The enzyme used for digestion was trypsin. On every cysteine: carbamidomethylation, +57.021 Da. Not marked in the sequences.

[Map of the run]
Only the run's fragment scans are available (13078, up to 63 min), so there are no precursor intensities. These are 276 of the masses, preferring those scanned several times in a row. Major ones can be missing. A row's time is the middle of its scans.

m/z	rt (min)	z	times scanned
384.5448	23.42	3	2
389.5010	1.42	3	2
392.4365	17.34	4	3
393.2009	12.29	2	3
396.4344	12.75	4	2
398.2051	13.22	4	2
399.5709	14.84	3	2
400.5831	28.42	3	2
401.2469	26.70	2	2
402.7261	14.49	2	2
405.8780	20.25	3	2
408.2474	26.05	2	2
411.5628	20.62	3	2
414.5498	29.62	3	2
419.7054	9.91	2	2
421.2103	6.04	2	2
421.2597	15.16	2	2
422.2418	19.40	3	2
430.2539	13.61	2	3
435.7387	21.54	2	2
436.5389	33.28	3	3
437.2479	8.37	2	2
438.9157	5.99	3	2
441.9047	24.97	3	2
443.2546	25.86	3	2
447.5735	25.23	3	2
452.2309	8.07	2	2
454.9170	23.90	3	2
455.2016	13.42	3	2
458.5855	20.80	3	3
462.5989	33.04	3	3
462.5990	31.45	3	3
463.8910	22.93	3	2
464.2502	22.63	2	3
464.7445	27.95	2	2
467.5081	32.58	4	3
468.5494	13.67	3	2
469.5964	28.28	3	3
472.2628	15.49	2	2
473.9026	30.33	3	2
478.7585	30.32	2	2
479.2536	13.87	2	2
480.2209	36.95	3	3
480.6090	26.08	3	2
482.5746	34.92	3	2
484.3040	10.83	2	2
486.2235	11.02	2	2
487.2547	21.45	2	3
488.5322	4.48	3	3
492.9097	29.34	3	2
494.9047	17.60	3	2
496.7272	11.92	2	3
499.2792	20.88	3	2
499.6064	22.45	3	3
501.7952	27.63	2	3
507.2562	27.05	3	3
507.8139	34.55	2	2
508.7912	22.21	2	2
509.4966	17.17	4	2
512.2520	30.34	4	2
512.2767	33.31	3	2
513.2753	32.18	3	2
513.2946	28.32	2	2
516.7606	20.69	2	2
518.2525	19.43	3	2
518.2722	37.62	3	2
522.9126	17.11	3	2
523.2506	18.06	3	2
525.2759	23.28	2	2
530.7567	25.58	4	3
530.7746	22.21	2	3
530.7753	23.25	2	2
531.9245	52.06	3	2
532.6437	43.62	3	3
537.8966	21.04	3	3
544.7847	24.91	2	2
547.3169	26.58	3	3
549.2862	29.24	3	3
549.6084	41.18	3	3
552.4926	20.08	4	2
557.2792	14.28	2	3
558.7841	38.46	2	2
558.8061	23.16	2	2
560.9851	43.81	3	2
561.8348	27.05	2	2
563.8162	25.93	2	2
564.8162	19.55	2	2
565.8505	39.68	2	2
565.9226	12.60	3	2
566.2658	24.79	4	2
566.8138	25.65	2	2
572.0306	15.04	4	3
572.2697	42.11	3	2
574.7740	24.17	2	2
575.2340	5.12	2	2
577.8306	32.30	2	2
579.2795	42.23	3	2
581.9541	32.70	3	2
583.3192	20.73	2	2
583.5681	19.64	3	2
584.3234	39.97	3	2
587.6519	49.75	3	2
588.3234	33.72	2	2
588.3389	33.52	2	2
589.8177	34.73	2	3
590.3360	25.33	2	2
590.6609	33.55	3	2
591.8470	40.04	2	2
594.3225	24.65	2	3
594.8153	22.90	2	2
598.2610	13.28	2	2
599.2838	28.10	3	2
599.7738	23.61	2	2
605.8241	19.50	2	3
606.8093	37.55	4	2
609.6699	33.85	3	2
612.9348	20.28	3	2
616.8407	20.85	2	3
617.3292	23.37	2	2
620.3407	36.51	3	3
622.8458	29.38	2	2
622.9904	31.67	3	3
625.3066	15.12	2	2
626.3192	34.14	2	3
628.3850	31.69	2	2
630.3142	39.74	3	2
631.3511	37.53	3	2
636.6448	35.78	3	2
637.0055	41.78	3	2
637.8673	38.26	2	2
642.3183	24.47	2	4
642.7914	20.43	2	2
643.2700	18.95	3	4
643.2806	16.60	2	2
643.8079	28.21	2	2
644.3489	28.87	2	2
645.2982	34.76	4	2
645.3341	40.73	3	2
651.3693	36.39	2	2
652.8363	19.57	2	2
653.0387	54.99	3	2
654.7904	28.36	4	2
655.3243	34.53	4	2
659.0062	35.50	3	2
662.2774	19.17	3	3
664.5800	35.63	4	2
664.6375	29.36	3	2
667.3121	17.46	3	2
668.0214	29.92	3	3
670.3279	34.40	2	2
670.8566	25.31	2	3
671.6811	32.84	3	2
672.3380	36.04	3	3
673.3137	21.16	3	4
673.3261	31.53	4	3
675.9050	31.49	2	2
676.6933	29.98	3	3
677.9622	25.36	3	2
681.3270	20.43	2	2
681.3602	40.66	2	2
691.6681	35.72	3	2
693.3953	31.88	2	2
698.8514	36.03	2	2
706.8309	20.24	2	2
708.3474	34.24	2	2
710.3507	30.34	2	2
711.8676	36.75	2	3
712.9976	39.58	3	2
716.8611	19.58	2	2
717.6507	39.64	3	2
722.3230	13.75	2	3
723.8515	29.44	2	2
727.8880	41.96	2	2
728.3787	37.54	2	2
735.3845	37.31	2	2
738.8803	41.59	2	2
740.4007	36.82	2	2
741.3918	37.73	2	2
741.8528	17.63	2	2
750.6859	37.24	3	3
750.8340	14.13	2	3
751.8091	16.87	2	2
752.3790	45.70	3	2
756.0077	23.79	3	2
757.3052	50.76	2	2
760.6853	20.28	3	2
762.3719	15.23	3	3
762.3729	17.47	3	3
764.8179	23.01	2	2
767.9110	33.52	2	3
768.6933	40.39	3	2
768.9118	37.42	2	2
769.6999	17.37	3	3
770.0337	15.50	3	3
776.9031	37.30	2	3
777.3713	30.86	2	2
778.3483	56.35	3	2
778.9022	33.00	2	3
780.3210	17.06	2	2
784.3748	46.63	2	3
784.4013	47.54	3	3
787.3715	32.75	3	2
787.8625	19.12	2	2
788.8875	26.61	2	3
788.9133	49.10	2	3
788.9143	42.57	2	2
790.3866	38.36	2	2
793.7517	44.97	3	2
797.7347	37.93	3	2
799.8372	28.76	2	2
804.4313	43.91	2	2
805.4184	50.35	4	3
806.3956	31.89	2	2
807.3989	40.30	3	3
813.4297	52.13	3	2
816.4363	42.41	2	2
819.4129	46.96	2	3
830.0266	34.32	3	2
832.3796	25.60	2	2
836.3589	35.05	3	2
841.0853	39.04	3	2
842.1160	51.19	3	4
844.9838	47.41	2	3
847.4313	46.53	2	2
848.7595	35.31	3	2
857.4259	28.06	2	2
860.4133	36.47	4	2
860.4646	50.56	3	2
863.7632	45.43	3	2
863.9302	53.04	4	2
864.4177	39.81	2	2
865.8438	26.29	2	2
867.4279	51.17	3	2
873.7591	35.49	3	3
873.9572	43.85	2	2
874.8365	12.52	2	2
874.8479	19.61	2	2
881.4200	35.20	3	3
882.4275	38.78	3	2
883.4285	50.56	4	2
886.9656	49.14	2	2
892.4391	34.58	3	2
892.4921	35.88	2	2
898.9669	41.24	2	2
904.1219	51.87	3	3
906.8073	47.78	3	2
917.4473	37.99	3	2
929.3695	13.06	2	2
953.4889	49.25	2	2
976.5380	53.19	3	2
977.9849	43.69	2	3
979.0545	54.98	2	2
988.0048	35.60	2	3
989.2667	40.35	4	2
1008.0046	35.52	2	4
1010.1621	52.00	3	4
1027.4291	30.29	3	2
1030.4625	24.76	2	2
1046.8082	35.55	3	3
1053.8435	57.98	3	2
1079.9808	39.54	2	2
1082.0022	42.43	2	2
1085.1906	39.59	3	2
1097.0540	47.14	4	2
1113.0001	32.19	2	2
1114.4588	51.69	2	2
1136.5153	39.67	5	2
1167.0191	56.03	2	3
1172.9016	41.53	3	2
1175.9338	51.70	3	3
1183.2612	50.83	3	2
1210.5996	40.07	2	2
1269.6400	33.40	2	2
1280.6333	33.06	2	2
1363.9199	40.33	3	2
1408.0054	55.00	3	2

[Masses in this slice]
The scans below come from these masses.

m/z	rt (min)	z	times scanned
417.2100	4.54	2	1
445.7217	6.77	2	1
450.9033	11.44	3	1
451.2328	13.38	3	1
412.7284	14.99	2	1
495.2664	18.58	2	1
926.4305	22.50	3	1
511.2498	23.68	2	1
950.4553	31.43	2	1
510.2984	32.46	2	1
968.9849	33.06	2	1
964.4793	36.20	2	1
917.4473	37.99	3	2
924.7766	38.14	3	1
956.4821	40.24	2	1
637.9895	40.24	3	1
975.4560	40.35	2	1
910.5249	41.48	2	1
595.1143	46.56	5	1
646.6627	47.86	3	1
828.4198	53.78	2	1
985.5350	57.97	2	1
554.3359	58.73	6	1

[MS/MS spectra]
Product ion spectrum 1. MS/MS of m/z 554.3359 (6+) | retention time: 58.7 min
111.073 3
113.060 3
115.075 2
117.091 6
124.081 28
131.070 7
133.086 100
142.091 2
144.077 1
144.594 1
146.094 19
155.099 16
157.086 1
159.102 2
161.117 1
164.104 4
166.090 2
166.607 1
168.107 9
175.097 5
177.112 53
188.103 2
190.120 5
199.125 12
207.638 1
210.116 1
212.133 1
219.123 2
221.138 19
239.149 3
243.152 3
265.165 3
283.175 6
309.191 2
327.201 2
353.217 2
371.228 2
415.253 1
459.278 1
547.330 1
Leading candidate: not identified

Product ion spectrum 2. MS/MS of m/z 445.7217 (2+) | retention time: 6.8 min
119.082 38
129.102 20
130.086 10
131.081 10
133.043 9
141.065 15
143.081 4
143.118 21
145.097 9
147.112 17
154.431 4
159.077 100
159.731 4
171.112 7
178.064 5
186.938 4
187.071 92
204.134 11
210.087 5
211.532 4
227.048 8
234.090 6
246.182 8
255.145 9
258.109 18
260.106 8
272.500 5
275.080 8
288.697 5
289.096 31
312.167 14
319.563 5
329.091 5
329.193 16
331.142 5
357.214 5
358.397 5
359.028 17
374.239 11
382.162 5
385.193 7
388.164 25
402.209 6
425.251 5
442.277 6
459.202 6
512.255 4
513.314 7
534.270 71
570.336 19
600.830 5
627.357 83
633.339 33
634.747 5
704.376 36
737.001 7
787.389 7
Leading candidate: DAAVCQVK, probability 99%
Annotated peaks: y1 at 147.112, y2 at 246.182, y3 at 374.239, y4 at 534.270, y5 at 633.339, y6 at 704.376, b2 at 187.071, b3 at 258.109, y1-H2O at 129.102, y1-NH3 at 130.086, y3-NH3 at 357.214, a2 at 159.077, internal AA at 143.081, internal AV-CO at 143.118, internal AV at 171.112, internal VC at 260.106, internal CQ at 289.096, internal AVC at 331.142, internal VCQ at 388.164, internal AVCQ at 459.202, immonium C(cam) at 133.043
Further peaks fit a co-eluting peptide: TCGGAIGPR [z=2] - y3 at 329.193, y4 at 442.277, y5 at 513.314, y6 at 570.336, y7 at 627.357, y8 at 787.389

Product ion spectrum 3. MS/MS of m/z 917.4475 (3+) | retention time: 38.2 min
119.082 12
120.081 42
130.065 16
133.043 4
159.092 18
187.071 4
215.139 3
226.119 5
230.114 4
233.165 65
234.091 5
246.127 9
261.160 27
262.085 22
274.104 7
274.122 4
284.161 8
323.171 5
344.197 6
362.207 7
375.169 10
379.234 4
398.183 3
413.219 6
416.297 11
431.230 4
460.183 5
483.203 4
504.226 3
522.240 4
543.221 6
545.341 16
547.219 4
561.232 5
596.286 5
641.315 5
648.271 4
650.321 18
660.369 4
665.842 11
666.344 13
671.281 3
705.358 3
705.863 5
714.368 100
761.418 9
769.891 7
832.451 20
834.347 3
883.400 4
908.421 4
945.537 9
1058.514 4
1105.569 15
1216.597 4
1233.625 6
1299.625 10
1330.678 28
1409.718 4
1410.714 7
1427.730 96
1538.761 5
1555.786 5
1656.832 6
Leading candidate: FITCISGEWTQPPQCIATDELRK, probability 99%
Annotated peaks: y3 at 416.297, y4 at 545.341, y5 at 660.369, y6 at 761.418, y7 at 832.451, y8 at 945.537, y9 at 1105.569, y10 at 1233.625, y11 at 1330.678, y11++ at 665.842, y12 at 1427.730, y12++ at 714.368, y13 at 1555.786, y14 at 1656.832, y18++ at 1058.514, b2 at 261.160, b3 at 362.207, b4 at 522.240, b8 at 908.421, y10-NH3 at 1216.597, y12-H2O at 1409.718, y12-NH3 at 1410.714, y12-H2O++ at 705.358, y13-NH3 at 1538.761, y13-NH3++ at 769.891, b3-H2O at 344.197, b4-H2O at 504.226, a2 at 233.165, internal GE at 187.071, internal IT at 215.139, internal QP at 226.119, internal TQ at 230.114, internal TC-CO at 234.091, internal CI-CO at 246.127, internal TC at 262.085, internal SGE at 274.104, internal CI at 274.122, internal QPP at 323.171, internal ITC at 375.169, internal SGEW at 460.183, internal PPQC at 483.203, internal PPQCI at 596.286, immonium F at 120.081, immonium C(cam) at 133.043, immonium W at 159.092, y11++ isotope at 666.344

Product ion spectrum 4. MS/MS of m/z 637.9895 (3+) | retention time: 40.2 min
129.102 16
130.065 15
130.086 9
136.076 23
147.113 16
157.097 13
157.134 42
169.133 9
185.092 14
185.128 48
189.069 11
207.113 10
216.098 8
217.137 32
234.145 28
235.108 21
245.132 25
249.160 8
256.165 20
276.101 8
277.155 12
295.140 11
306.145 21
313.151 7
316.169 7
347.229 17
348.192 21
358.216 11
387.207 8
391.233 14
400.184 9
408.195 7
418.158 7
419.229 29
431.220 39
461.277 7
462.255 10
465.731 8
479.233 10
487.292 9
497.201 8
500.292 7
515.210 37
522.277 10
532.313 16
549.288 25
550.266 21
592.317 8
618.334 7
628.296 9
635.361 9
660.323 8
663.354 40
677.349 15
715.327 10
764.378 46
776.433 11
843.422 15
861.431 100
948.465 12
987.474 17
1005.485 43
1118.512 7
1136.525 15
Leading candidate: LAAYLMLMGSPSQSDISK, probability 99%
Annotated peaks: y1 at 147.113, y2 at 234.145, y3 at 347.229, y4 at 462.255, y5 at 549.288, y6 at 677.349, y7 at 764.378, y8 at 861.431, y8++ at 431.220, y9 at 948.465, y10 at 1005.485, y11 at 1136.525, b2 at 185.128, b3 at 256.165, b4 at 419.229, b5 at 532.313, b6 at 663.354, b7 at 776.433, y1-H2O at 129.102, y1-NH3 at 130.086, y6-NH3 at 660.323, y8-H2O at 843.422, y9-H2O++ at 465.731, y10-H2O at 987.474, y11-H2O at 1118.512, a2 at 157.134, a4 at 391.233, a6 at 635.361, internal SP-CO at 157.097, internal SP at 185.092, internal MG at 189.069, internal AY-CO at 207.113, internal SQ at 216.098, internal LM-CO at 217.137, internal AY at 235.108, internal LM at 245.132, internal YL-CO at 249.160, internal MGS at 276.101, internal YL at 277.155, internal PSQ-H2O at 295.140, internal AAY at 306.145, internal PSQ at 313.151, internal AYL at 348.192, internal LML at 358.216, internal SPSQ at 400.184, internal YLM at 408.195, internal SQSD at 418.158, internal AYLM at 479.233, internal PSQSD at 515.210, internal PSQSDI at 628.296, immonium Y at 136.076

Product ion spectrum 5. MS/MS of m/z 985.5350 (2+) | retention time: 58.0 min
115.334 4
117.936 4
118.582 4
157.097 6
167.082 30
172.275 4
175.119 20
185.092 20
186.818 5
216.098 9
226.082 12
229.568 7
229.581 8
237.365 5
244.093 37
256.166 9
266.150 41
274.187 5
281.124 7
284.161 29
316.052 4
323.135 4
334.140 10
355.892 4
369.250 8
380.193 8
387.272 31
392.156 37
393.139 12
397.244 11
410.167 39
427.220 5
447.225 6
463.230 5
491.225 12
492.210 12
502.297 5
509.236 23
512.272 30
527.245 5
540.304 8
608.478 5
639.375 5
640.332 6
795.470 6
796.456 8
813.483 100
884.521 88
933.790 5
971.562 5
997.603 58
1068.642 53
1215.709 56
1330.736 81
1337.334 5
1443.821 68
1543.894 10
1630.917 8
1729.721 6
Leading candidate: ENPSVIDFALAPITDLVR, probability 99%
Annotated peaks: y1 at 175.119, y2 at 274.187, y3 at 387.272, y4 at 502.297, y7 at 813.483, y8 at 884.521, y9 at 997.603, y10 at 1068.642, y11 at 1215.709, y12 at 1330.736, y13 at 1443.821, b2 at 244.093, b5 at 527.245, b6 at 640.332, y7-H2O at 795.470, y7-NH3 at 796.456, b2-H2O at 226.082, b3-H2O at 323.135, b4-H2O at 410.167, b5-H2O at 509.236, a2 at 216.098, internal PS-CO at 157.097, internal PS-H2O at 167.082, internal PS at 185.092, internal ALA at 256.166, internal PSV-H2O at 266.150, internal PSV at 284.161, internal DFA at 334.140, internal PSVI at 397.244, internal PITD at 427.220, internal IDFA at 447.225, internal PSVID at 512.272, internal PITDL at 540.304, internal PITDLV at 639.375

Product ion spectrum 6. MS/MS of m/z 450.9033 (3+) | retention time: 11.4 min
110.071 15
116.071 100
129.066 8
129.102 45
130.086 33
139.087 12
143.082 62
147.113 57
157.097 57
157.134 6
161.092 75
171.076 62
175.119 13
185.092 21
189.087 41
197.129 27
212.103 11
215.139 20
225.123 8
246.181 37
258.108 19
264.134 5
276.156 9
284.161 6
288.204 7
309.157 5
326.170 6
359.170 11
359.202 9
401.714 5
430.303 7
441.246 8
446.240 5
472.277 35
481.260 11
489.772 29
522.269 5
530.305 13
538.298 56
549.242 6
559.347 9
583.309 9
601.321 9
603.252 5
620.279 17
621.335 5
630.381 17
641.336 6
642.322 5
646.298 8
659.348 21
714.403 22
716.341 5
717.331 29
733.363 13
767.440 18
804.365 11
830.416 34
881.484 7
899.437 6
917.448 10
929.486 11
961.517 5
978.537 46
Leading candidate: STSPPNHAEAIVK, probability 99%
Annotated peaks: y1 at 147.113, y2 at 246.181, y4 at 430.303, y5 at 559.347, y6 at 630.381, y7 at 767.440, y8 at 881.484, y8++ at 441.246, y9 at 978.537, y9++ at 489.772, y10++ at 538.298, y10+++ at 359.202, b2 at 189.087, y1-H2O at 129.102, y1-NH3 at 130.086, y9-NH3 at 961.517, y9-NH3++ at 481.260, b2-H2O at 171.076, b3-H2O at 258.108, a2 at 161.092, internal SP-CO at 157.097, internal SP at 185.092, internal PN at 212.103, internal PPN at 309.157, internal PNHAE at 549.242, internal PNHAEA at 620.279, internal PPNHAE at 646.298, immonium H at 110.071

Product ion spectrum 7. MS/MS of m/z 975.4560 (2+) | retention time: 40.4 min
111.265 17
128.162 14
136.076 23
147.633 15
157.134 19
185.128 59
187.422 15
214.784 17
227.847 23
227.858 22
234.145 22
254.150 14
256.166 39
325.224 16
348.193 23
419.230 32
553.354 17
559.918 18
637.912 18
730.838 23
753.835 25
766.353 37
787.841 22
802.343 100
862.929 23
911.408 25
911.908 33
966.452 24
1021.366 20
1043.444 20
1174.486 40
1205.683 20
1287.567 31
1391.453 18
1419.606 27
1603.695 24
Leading candidate: LAAYLMLMGSPSQSDISK, carrying a calcium ion in place of two protons (+37.947 Da) at an undetermined site, probability 40%
Annotated peaks: y2 at 234.145, y7 at 802.343, y10 at 1043.444, y11 at 1174.486, y12 at 1287.567, y14++ at 766.353, b2 at 185.128, b3 at 256.166, b4 at 419.230, b15 at 1603.695, a2 at 157.134, p-H2O++ at 966.452, internal AYL at 348.193, immonium Y at 136.076

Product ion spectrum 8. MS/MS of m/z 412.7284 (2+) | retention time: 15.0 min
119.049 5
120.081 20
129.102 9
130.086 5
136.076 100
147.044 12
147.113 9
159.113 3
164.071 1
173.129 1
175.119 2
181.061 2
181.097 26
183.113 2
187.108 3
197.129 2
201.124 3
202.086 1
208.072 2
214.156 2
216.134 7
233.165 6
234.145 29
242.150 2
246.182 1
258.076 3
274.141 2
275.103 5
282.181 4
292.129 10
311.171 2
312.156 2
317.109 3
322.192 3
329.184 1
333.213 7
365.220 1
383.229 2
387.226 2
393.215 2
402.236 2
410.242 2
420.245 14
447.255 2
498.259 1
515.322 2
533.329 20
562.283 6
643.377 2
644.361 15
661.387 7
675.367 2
Leading candidate: YQLSVSK, probability 99%
Annotated peaks: y1 at 147.113, y2 at 234.145, y3 at 333.213, y4 at 420.245, y5 at 533.329, y6 at 661.387, b2 at 292.129, y1-H2O at 129.102, y1-NH3 at 130.086, y2-H2O at 216.134, y4-H2O at 402.236, y5-H2O at 515.322, y6-H2O at 643.377, y6-NH3 at 644.361, y6-H2O++ at 322.192, b2-NH3 at 275.103, internal SV-CO at 159.113, internal LS-CO at 173.129, internal LS-H2O at 183.113, internal SV at 187.108, internal LS at 201.124, internal QL-CO at 214.156, internal QL at 242.150, internal SVS at 274.141, internal QLS-H2O at 311.171, internal QLS at 329.184, internal LSVS at 387.226, immonium Y at 136.076

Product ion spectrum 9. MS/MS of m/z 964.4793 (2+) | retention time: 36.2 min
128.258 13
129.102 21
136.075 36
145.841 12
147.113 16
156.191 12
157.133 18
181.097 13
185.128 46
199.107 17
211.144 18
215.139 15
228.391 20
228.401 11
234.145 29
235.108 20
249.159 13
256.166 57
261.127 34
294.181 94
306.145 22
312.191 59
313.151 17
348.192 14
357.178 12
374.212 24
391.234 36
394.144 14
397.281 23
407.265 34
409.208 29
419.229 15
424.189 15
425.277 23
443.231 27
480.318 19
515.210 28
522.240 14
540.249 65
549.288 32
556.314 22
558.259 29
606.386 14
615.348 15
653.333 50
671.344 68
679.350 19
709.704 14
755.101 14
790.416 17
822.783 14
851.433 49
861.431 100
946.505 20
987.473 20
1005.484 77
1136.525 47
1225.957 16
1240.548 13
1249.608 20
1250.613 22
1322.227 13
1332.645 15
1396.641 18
Relative to scan 4, the neutral mass is about 16.00 Da heavier. Recurring here: scan 4's b3, b4, y1, y2, y5, y8, y10 and y11. Moved by the same mass: that scan's b6 to 679.350.
Leading candidate: LAAYLM[+15.9949]LMGSPSQSDISK, probability 99%
Annotated peaks: y1 at 147.113, y2 at 234.145, y5 at 549.288, y8 at 861.431, y10 at 1005.484, y11 at 1136.525, y12 at 1249.608, y13 at 1396.641, b2 at 185.128, b3 at 256.166, b4 at 419.229, b6 at 679.350, y1-H2O at 129.102, y10-H2O at 987.473, y13-CH4SO at 1332.645, b6-CH4SO at 615.348, a2 at 157.133, a4 at 391.234, internal AAY at 306.145, internal PSQ at 313.151, internal AYL at 348.192, internal LM[+15.9949]L at 374.212, internal YLM[+15.9949] at 424.189, internal PSQSD at 515.210, immonium Y at 136.075, y12 isotope at 1250.613

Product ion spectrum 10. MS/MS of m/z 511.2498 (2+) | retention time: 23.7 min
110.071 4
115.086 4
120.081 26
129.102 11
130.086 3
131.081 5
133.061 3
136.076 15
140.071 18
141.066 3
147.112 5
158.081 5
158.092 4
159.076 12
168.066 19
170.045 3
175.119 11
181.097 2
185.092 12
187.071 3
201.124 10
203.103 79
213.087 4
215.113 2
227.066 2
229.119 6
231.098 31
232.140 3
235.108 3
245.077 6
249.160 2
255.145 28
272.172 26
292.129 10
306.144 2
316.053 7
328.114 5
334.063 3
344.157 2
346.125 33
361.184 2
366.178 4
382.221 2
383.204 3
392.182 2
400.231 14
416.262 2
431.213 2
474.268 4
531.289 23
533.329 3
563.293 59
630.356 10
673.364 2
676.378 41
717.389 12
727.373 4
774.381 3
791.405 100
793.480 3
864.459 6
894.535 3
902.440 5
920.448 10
Leading candidate: TEDIYQPR, probability 99%
Annotated peaks: y1 at 175.119, y2 at 272.172, y3 at 400.231, y4 at 563.293, y5 at 676.378, y6 at 791.405, y7 at 920.448, b2 at 231.098, b3 at 346.125, y1-NH3 at 158.092, y2-NH3 at 255.145, y3-H2O at 382.221, y3-NH3 at 383.204, y6-NH3 at 774.381, y7-H2O at 902.440, b2-H2O at 213.087, b3-H2O at 328.114, a2 at 203.103, internal DI-CO at 201.124, internal ED-H2O at 227.066, internal DI at 229.119, internal ED at 245.077, internal YQ at 292.129, internal DIY at 392.182, immonium Y at 136.076

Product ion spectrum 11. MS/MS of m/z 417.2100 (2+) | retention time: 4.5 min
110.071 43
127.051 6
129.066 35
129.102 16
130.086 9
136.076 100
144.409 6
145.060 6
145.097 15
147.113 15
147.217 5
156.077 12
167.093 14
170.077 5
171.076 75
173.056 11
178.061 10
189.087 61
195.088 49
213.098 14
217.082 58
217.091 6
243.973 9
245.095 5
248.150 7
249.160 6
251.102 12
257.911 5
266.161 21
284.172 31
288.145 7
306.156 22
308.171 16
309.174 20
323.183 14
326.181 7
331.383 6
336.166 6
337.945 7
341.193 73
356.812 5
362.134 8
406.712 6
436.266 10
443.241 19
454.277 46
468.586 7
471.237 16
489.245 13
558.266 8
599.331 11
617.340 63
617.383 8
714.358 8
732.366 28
Leading candidate: TDYIGHK, probability 99%
Annotated peaks: y1 at 147.113, y2 at 284.172, y3 at 341.193, y4 at 454.277, y5 at 617.340, y5++ at 309.174, y6 at 732.366, b2 at 217.082, y1-H2O at 129.102, y1-NH3 at 130.086, y2-H2O at 266.161, y3-H2O at 323.183, y4-H2O at 436.266, y6-H2O at 714.358, b3-H2O at 362.134, a2 at 189.087, internal GH-CO at 167.093, internal GH at 195.088, internal IGH at 308.171, internal YIGH at 471.237, immonium H at 110.071, immonium Y at 136.076

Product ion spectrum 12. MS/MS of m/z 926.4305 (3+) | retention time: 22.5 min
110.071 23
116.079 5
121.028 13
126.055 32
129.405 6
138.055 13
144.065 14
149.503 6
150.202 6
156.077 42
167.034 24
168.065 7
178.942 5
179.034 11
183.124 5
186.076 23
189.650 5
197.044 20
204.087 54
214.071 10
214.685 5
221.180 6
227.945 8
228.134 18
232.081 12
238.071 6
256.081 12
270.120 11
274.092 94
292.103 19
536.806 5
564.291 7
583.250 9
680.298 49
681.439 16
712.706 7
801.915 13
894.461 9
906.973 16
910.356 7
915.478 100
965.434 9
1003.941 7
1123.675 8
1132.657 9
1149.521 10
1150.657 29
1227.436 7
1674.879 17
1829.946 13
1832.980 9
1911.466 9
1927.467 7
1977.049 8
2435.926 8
Leading candidate: VQLALRPSPTSPPSENH with O-linked sugar of composition HexNAc1Hex1NeuAc2 (+947.323 Da) (unlocalised), probability 90%
Annotated peaks: y1 at 156.077, y2 at 270.120, y5 at 583.250, y6 at 680.298, y9 at 965.434, y11 at 1149.521, y15++ at 801.915, b2 at 228.134, b6 at 681.439, b11 at 1150.657, b16 at 1674.879, b11-H2O at 1132.657, HexNAc fragment oxonium at 138.055, HexNAc fragment oxonium at 144.065, HexNAc-2H2O oxonium at 168.065, HexNAc-H2O oxonium at 186.076, HexNAc oxonium at 204.087, NeuAc-H2O oxonium at 274.092, NeuAc oxonium at 292.103, Y0++ at 915.478, Y0 at 1829.946, immonium H at 110.071

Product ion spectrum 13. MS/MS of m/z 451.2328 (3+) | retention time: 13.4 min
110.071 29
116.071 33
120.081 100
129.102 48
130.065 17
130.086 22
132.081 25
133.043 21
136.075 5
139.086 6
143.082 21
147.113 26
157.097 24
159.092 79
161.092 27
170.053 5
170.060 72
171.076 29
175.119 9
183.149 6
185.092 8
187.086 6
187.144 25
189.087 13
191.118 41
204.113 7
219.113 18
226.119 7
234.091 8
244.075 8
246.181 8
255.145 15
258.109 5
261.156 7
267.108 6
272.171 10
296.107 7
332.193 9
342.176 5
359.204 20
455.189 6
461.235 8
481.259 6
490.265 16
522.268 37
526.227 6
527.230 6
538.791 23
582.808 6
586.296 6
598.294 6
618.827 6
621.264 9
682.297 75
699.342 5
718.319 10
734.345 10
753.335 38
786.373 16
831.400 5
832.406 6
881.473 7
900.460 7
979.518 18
Compared with scan 6, this peptide measures about 0.99 Da heavier. The peaks in common include scan 6's b2, y1 and y2. Shifted by that mass, divided by the ion's charge: scan 6's y9 to 979.518, y9++ to 490.265, y10++ to 538.791.
Leading candidate: STSPPN[+0.9840]HAEAIVK, probability 75%
Annotated peaks: y1 at 147.113, y2 at 246.181, y9 at 979.518, y9++ at 490.265, y10++ at 538.791, b2 at 189.087, y1-H2O at 129.102, y1-NH3 at 130.086, y9-H2O++ at 481.259, b2-H2O at 171.076, b3-H2O at 258.109, a2 at 161.092, immonium H at 110.071

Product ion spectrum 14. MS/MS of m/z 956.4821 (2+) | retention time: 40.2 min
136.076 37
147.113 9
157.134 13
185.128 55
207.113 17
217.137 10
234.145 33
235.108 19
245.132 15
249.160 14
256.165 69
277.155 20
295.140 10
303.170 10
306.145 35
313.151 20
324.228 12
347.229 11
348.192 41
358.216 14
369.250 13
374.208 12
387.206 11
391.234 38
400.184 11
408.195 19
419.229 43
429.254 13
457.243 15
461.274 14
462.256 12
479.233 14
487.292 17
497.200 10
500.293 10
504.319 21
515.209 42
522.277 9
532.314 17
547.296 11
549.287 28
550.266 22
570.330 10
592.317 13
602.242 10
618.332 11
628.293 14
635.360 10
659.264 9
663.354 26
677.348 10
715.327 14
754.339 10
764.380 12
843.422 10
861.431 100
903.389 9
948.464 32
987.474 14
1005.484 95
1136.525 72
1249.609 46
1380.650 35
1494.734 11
The same neutral mass as scan 4, at another charge and at about the same time. Shared peaks include that scan's y4, y5, y6, y7, y8, y9, y10 and y11.
Leading candidate: LAAYLMLMGSPSQSDISK, probability 99%
Annotated peaks: y1 at 147.113, y2 at 234.145, y3 at 347.229, y4 at 462.256, y5 at 549.287, y6 at 677.348, y7 at 764.380, y8 at 861.431, y9 at 948.464, y10 at 1005.484, y11 at 1136.525, y12 at 1249.609, y13 at 1380.650, b2 at 185.128, b3 at 256.165, b4 at 419.229, b5 at 532.314, b6 at 663.354, y8-H2O at 843.422, y10-H2O at 987.474, a2 at 157.134, a4 at 391.234, a5 at 504.319, a6 at 635.360, internal AY-CO at 207.113, internal LM-CO at 217.137, internal AY at 235.108, internal LM at 245.132, internal YL-CO at 249.160, internal YL at 277.155, internal PSQ-H2O at 295.140, internal AAY at 306.145, internal PSQ at 313.151, internal AYL at 348.192, internal LML at 358.216, internal SPSQ at 400.184, internal YLM at 408.195, internal AYLM at 479.233, internal PSQSD at 515.209, internal PSQSDI at 628.293, immonium Y at 136.076

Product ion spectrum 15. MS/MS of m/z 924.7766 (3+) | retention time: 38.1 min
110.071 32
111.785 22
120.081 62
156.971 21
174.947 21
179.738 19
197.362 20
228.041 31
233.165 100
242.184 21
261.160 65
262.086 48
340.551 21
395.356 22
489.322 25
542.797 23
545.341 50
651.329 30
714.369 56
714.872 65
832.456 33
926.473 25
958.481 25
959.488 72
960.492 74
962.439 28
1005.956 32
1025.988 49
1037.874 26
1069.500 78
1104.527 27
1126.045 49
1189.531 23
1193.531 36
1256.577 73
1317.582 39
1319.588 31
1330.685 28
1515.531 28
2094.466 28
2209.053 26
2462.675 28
Leading candidate: FITCISGEWTQPPQCIATDELRK with a sodium ion in place of a proton (+21.982 Da); the site is not settled, probability 40%
Annotated peaks: y4 at 545.341, y7 at 832.456, y11 at 1330.685, y12++ at 714.369, y17++ at 1025.988, y18++ at 1069.500, y19++ at 1126.045, y21++ at 1256.577, b2 at 261.160, a2 at 233.165, immonium F at 120.081, y12++ isotope at 714.872

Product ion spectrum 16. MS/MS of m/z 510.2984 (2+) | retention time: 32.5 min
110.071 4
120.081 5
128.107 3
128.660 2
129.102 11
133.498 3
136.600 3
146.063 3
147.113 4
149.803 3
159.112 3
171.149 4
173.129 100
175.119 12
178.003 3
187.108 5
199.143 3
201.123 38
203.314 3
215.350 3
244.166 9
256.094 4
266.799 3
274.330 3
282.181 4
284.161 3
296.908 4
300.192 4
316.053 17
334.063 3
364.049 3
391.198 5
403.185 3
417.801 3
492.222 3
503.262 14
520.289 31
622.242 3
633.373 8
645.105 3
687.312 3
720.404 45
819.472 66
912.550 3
Leading candidate: TVVSLPTFR, probability 99%
Annotated peaks: y1 at 175.119, y4 at 520.289, y5 at 633.373, y6 at 720.404, y7 at 819.472, b2 at 201.123, b3 at 300.192, y4-NH3 at 503.262, b3-H2O at 282.181, a2 at 173.129, internal VS-CO at 159.112, internal VV-CO at 171.149, internal VS at 187.108, internal VV at 199.143, immonium F at 120.081

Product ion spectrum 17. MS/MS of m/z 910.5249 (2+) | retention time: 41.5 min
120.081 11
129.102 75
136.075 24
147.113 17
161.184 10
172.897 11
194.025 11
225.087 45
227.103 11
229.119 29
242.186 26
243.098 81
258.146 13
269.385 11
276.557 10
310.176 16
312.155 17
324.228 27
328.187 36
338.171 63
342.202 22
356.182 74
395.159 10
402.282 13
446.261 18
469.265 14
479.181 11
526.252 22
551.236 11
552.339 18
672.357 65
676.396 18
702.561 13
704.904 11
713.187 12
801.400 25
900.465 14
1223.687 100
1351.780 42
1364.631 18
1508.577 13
Leading candidate: [+26.0157]-DTIIKPLLVEPEGLEK, probability 80%
Annotated peaks: y1 at 147.113, y4 at 446.261, y6 at 672.357, y7 at 801.400, y8 at 900.465, y11 at 1223.687, y12 at 1351.780, y12++ at 676.396, b2 at 243.098, b3 at 356.182, b4 at 469.265, y1-H2O at 129.102, y2-H2O at 258.146, b2-H2O at 225.087, b3-H2O at 338.171, a3 at 328.187, internal EP at 227.103, internal VE at 229.119, internal IK at 242.186, internal PLL at 324.228, internal LVE at 342.202, internal PEGLE at 526.252, internal PLLVE at 552.339

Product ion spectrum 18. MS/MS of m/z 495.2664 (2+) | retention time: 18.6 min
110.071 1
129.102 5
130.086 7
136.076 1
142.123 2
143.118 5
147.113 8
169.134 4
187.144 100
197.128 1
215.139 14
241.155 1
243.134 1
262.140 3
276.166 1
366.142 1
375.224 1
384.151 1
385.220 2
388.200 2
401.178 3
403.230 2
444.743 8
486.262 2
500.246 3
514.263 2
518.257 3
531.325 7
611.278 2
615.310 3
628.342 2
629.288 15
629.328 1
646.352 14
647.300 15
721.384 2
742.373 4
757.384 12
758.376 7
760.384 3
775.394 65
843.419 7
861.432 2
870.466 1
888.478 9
Leading candidate: TIEDLRDK, probability 50%; else TIDELRDK, probability 25%
Annotated peaks (best match): y1 at 147.113, y2 at 262.140, y4 at 531.325, y5 at 646.352, y6 at 775.394, y6++ at 388.200, y7 at 888.478, y7++ at 444.743, b2 at 215.139, b7 at 843.419, y1-H2O at 129.102, y1-NH3 at 130.086, y5-H2O at 628.342, y5-NH3 at 629.328, y6-H2O at 757.384, y7-H2O at 870.466, b2-H2O at 197.128, a2 at 187.144, p-H2O++ at 486.262, internal IE at 243.134, internal DLR at 385.220, internal DLRD at 500.246, internal EDLR at 514.263

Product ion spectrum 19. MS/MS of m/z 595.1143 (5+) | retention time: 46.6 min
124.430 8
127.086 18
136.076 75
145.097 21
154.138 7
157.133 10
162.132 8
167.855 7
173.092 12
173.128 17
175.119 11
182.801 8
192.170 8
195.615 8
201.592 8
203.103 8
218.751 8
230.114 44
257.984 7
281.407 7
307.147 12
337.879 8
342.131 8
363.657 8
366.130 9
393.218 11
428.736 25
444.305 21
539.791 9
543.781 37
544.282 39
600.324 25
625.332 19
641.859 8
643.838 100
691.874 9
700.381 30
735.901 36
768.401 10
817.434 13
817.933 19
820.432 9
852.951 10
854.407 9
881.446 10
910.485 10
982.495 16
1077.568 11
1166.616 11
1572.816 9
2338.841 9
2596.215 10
Leading candidate: ATSGLLGSHASAITAYALSLTEAPEDLRR, probability 98%
Annotated peaks: y1 at 175.119, y3 at 444.305, y6++ at 393.218, y7++ at 428.736, y9++ at 543.781, y11++ at 643.838, y12++ at 700.381, y13++ at 735.901, y14++ at 817.434, y15++ at 852.951, b2 at 173.092, b11 at 982.495, b13 at 1166.616, b17 at 1572.816, y6-NH3 at 768.401, y12-NH3++ at 691.874, b14-H2O++ at 625.332, a2 at 145.097, internal ASA at 230.114, internal PED at 342.131, immonium Y at 136.076, y9++ isotope at 544.282, y14++ isotope at 817.933

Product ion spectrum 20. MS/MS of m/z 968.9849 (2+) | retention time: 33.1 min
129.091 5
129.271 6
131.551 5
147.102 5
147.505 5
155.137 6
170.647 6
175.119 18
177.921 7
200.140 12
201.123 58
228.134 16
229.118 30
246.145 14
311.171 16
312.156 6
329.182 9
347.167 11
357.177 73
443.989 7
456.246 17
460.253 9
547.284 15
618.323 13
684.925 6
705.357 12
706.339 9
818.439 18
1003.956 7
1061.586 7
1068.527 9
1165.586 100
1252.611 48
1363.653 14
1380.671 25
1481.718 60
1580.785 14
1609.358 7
Leading candidate: DLQM[+15.9949]IQSLSSLSASLGDR, probability 99%
Annotated peaks: y1 at 175.119, y3 at 347.167, y4 at 460.253, y5 at 547.284, y6 at 618.323, y7 at 705.357, y8 at 818.439, y15 at 1580.785, b2 at 229.118, b3 at 357.177, a2 at 201.123, a3 at 329.182

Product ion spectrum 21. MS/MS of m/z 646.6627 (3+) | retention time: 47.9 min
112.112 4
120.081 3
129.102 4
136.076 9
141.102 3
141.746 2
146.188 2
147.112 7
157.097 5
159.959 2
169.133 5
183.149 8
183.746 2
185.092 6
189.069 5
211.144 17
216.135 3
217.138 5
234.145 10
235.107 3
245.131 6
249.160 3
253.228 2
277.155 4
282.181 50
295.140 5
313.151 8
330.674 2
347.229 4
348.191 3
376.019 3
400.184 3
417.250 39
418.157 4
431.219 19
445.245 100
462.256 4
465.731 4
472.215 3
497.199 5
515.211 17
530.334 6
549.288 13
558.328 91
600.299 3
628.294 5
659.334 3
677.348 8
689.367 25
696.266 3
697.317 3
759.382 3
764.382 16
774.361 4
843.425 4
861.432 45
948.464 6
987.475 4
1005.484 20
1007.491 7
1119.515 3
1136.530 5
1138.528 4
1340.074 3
Against scan 14, the neutral mass is about 26.02 Da heavier. Recurring here: that scan's y4, y5, y6, y7, y8, y9, y10 and y11. Moved by the same mass: scan 14's b2 to 211.144, b3 to 282.181, b4 to 445.245, b5 to 558.328, b6 to 689.367.
Leading candidate: [+26.0157]-LAAYLMLMGSPSQSDISK, probability 90%
Annotated peaks: y1 at 147.112, y2 at 234.145, y3 at 347.229, y4 at 462.256, y5 at 549.288, y6 at 677.348, y7 at 764.382, y8 at 861.432, y8++ at 431.219, y9 at 948.464, y10 at 1005.484, y11 at 1136.530, y17+++ at 600.299, b2 at 211.144, b3 at 282.181, b4 at 445.245, b5 at 558.328, b6 at 689.367, y1-H2O at 129.102, y2-H2O at 216.135, y6-H2O at 659.334, y8-H2O at 843.425, y9-H2O++ at 465.731, y10-H2O at 987.475, a1 at 112.112, a2 at 183.149, a4 at 417.250, a5 at 530.334, internal SP-CO at 157.097, internal SP at 185.092, internal MG at 189.069, internal LM-CO at 217.138, internal AY at 235.107, internal LM at 245.131, internal YL-CO at 249.160, internal YL at 277.155, internal PSQ-H2O at 295.140, internal PSQ at 313.151, internal AYL at 348.191, internal SPSQ at 400.184, internal SQSD at 418.157, internal PSQSD at 515.211, internal PSQSDI at 628.294, immonium Y at 136.076

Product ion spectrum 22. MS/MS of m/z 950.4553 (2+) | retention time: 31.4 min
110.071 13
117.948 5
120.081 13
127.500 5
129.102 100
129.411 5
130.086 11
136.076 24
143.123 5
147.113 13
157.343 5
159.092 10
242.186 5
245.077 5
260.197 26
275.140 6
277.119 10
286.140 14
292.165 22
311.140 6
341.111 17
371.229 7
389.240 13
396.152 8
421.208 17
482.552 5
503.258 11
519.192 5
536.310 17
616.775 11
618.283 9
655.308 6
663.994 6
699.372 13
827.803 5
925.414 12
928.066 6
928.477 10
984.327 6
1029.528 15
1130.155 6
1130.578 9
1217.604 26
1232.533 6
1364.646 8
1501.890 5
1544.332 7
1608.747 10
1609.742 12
Leading candidate: YKEDFSTTGTAYFEIK, probability 99%
Annotated peaks: y1 at 147.113, y2 at 260.197, y3 at 389.240, y4 at 536.310, y5 at 699.372, y8 at 928.477, y9 at 1029.528, y10 at 1130.578, y11 at 1217.604, y14 at 1608.747, b2 at 292.165, b3 at 421.208, y1-H2O at 129.102, y1-NH3 at 130.086, y2-H2O at 242.186, y3-H2O at 371.229, b2-NH3 at 275.140, internal ED at 245.077, internal FE at 277.119, internal YF at 311.140, immonium F at 120.081, immonium Y at 136.076, y14 isotope at 1609.742

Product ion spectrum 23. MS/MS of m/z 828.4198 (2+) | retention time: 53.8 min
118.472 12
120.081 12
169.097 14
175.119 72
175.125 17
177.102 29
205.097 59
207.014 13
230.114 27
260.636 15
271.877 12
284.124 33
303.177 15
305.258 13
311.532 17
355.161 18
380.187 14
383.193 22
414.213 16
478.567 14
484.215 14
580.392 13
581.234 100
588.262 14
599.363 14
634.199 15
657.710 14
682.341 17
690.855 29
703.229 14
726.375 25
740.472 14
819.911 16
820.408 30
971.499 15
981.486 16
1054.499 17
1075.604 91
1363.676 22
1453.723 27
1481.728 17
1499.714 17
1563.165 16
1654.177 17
Leading candidate: GFAPADVFVQWLQR, carrying a sodium ion in place of a proton (+21.982 Da) at an undetermined site, probability 40%
Annotated peaks: y1 at 175.119, y2 at 303.177, y8 at 1075.604, y11++ at 690.855, y12++ at 726.375, b2 at 205.097, b6 at 581.234, b10 at 1054.499, b13 at 1481.728, y11-NH3 at 1363.676, y11-NH3++ at 682.341, a2 at 177.102, a13 at 1453.723, p-NH3++ at 819.911, internal AP at 169.097, internal VQW at 414.213, immonium F at 120.081, p-NH3++ isotope at 820.408

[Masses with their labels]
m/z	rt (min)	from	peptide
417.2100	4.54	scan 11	TDYIGHK
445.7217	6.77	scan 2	DAAVCQVK
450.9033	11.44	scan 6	STSPPNHAEAIVK
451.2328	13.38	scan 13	STSPPN[+0.9840]HAEAIVK (uncertain)
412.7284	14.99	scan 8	YQLSVSK
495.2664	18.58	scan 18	TIEDLRDK (only a guess)
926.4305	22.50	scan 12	VQLALRPSPTSPPSENH and O-linked sugar of composition HexNAc1Hex1NeuAc2 (+947.323 Da), position not fixed by the fragments
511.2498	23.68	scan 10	TEDIYQPR
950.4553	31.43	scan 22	YKEDFSTTGTAYFEIK
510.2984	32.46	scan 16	TVVSLPTFR
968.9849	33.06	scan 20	DLQM[+15.9949]IQSLSSLSASLGDR
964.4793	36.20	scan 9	LAAYLM[+15.9949]LMGSPSQSDISK
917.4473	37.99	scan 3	FITCISGEWTQPPQCIATDELRK
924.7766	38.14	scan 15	FITCISGEWTQPPQCIATDELRK with a sodium ion in place of a proton (+21.982 Da) (unlocalised) (only a guess)
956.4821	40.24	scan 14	LAAYLMLMGSPSQSDISK
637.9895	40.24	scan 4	LAAYLMLMGSPSQSDISK
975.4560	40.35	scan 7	LAAYLMLMGSPSQSDISK with a calcium ion in place of two protons (+37.947 Da) (unlocalised) (only a guess)
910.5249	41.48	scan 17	[+26.0157]-DTIIKPLLVEPEGLEK (uncertain)
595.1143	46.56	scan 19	ATSGLLGSHASAITAYALSLTEAPEDLRR
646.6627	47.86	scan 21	[+26.0157]-LAAYLMLMGSPSQSDISK
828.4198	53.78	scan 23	GFAPADVFVQWLQR with a sodium ion in place of a proton (+21.982 Da) (unlocalised) (only a guess)
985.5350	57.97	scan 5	ENPSVIDFALAPITDLVR
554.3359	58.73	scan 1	no label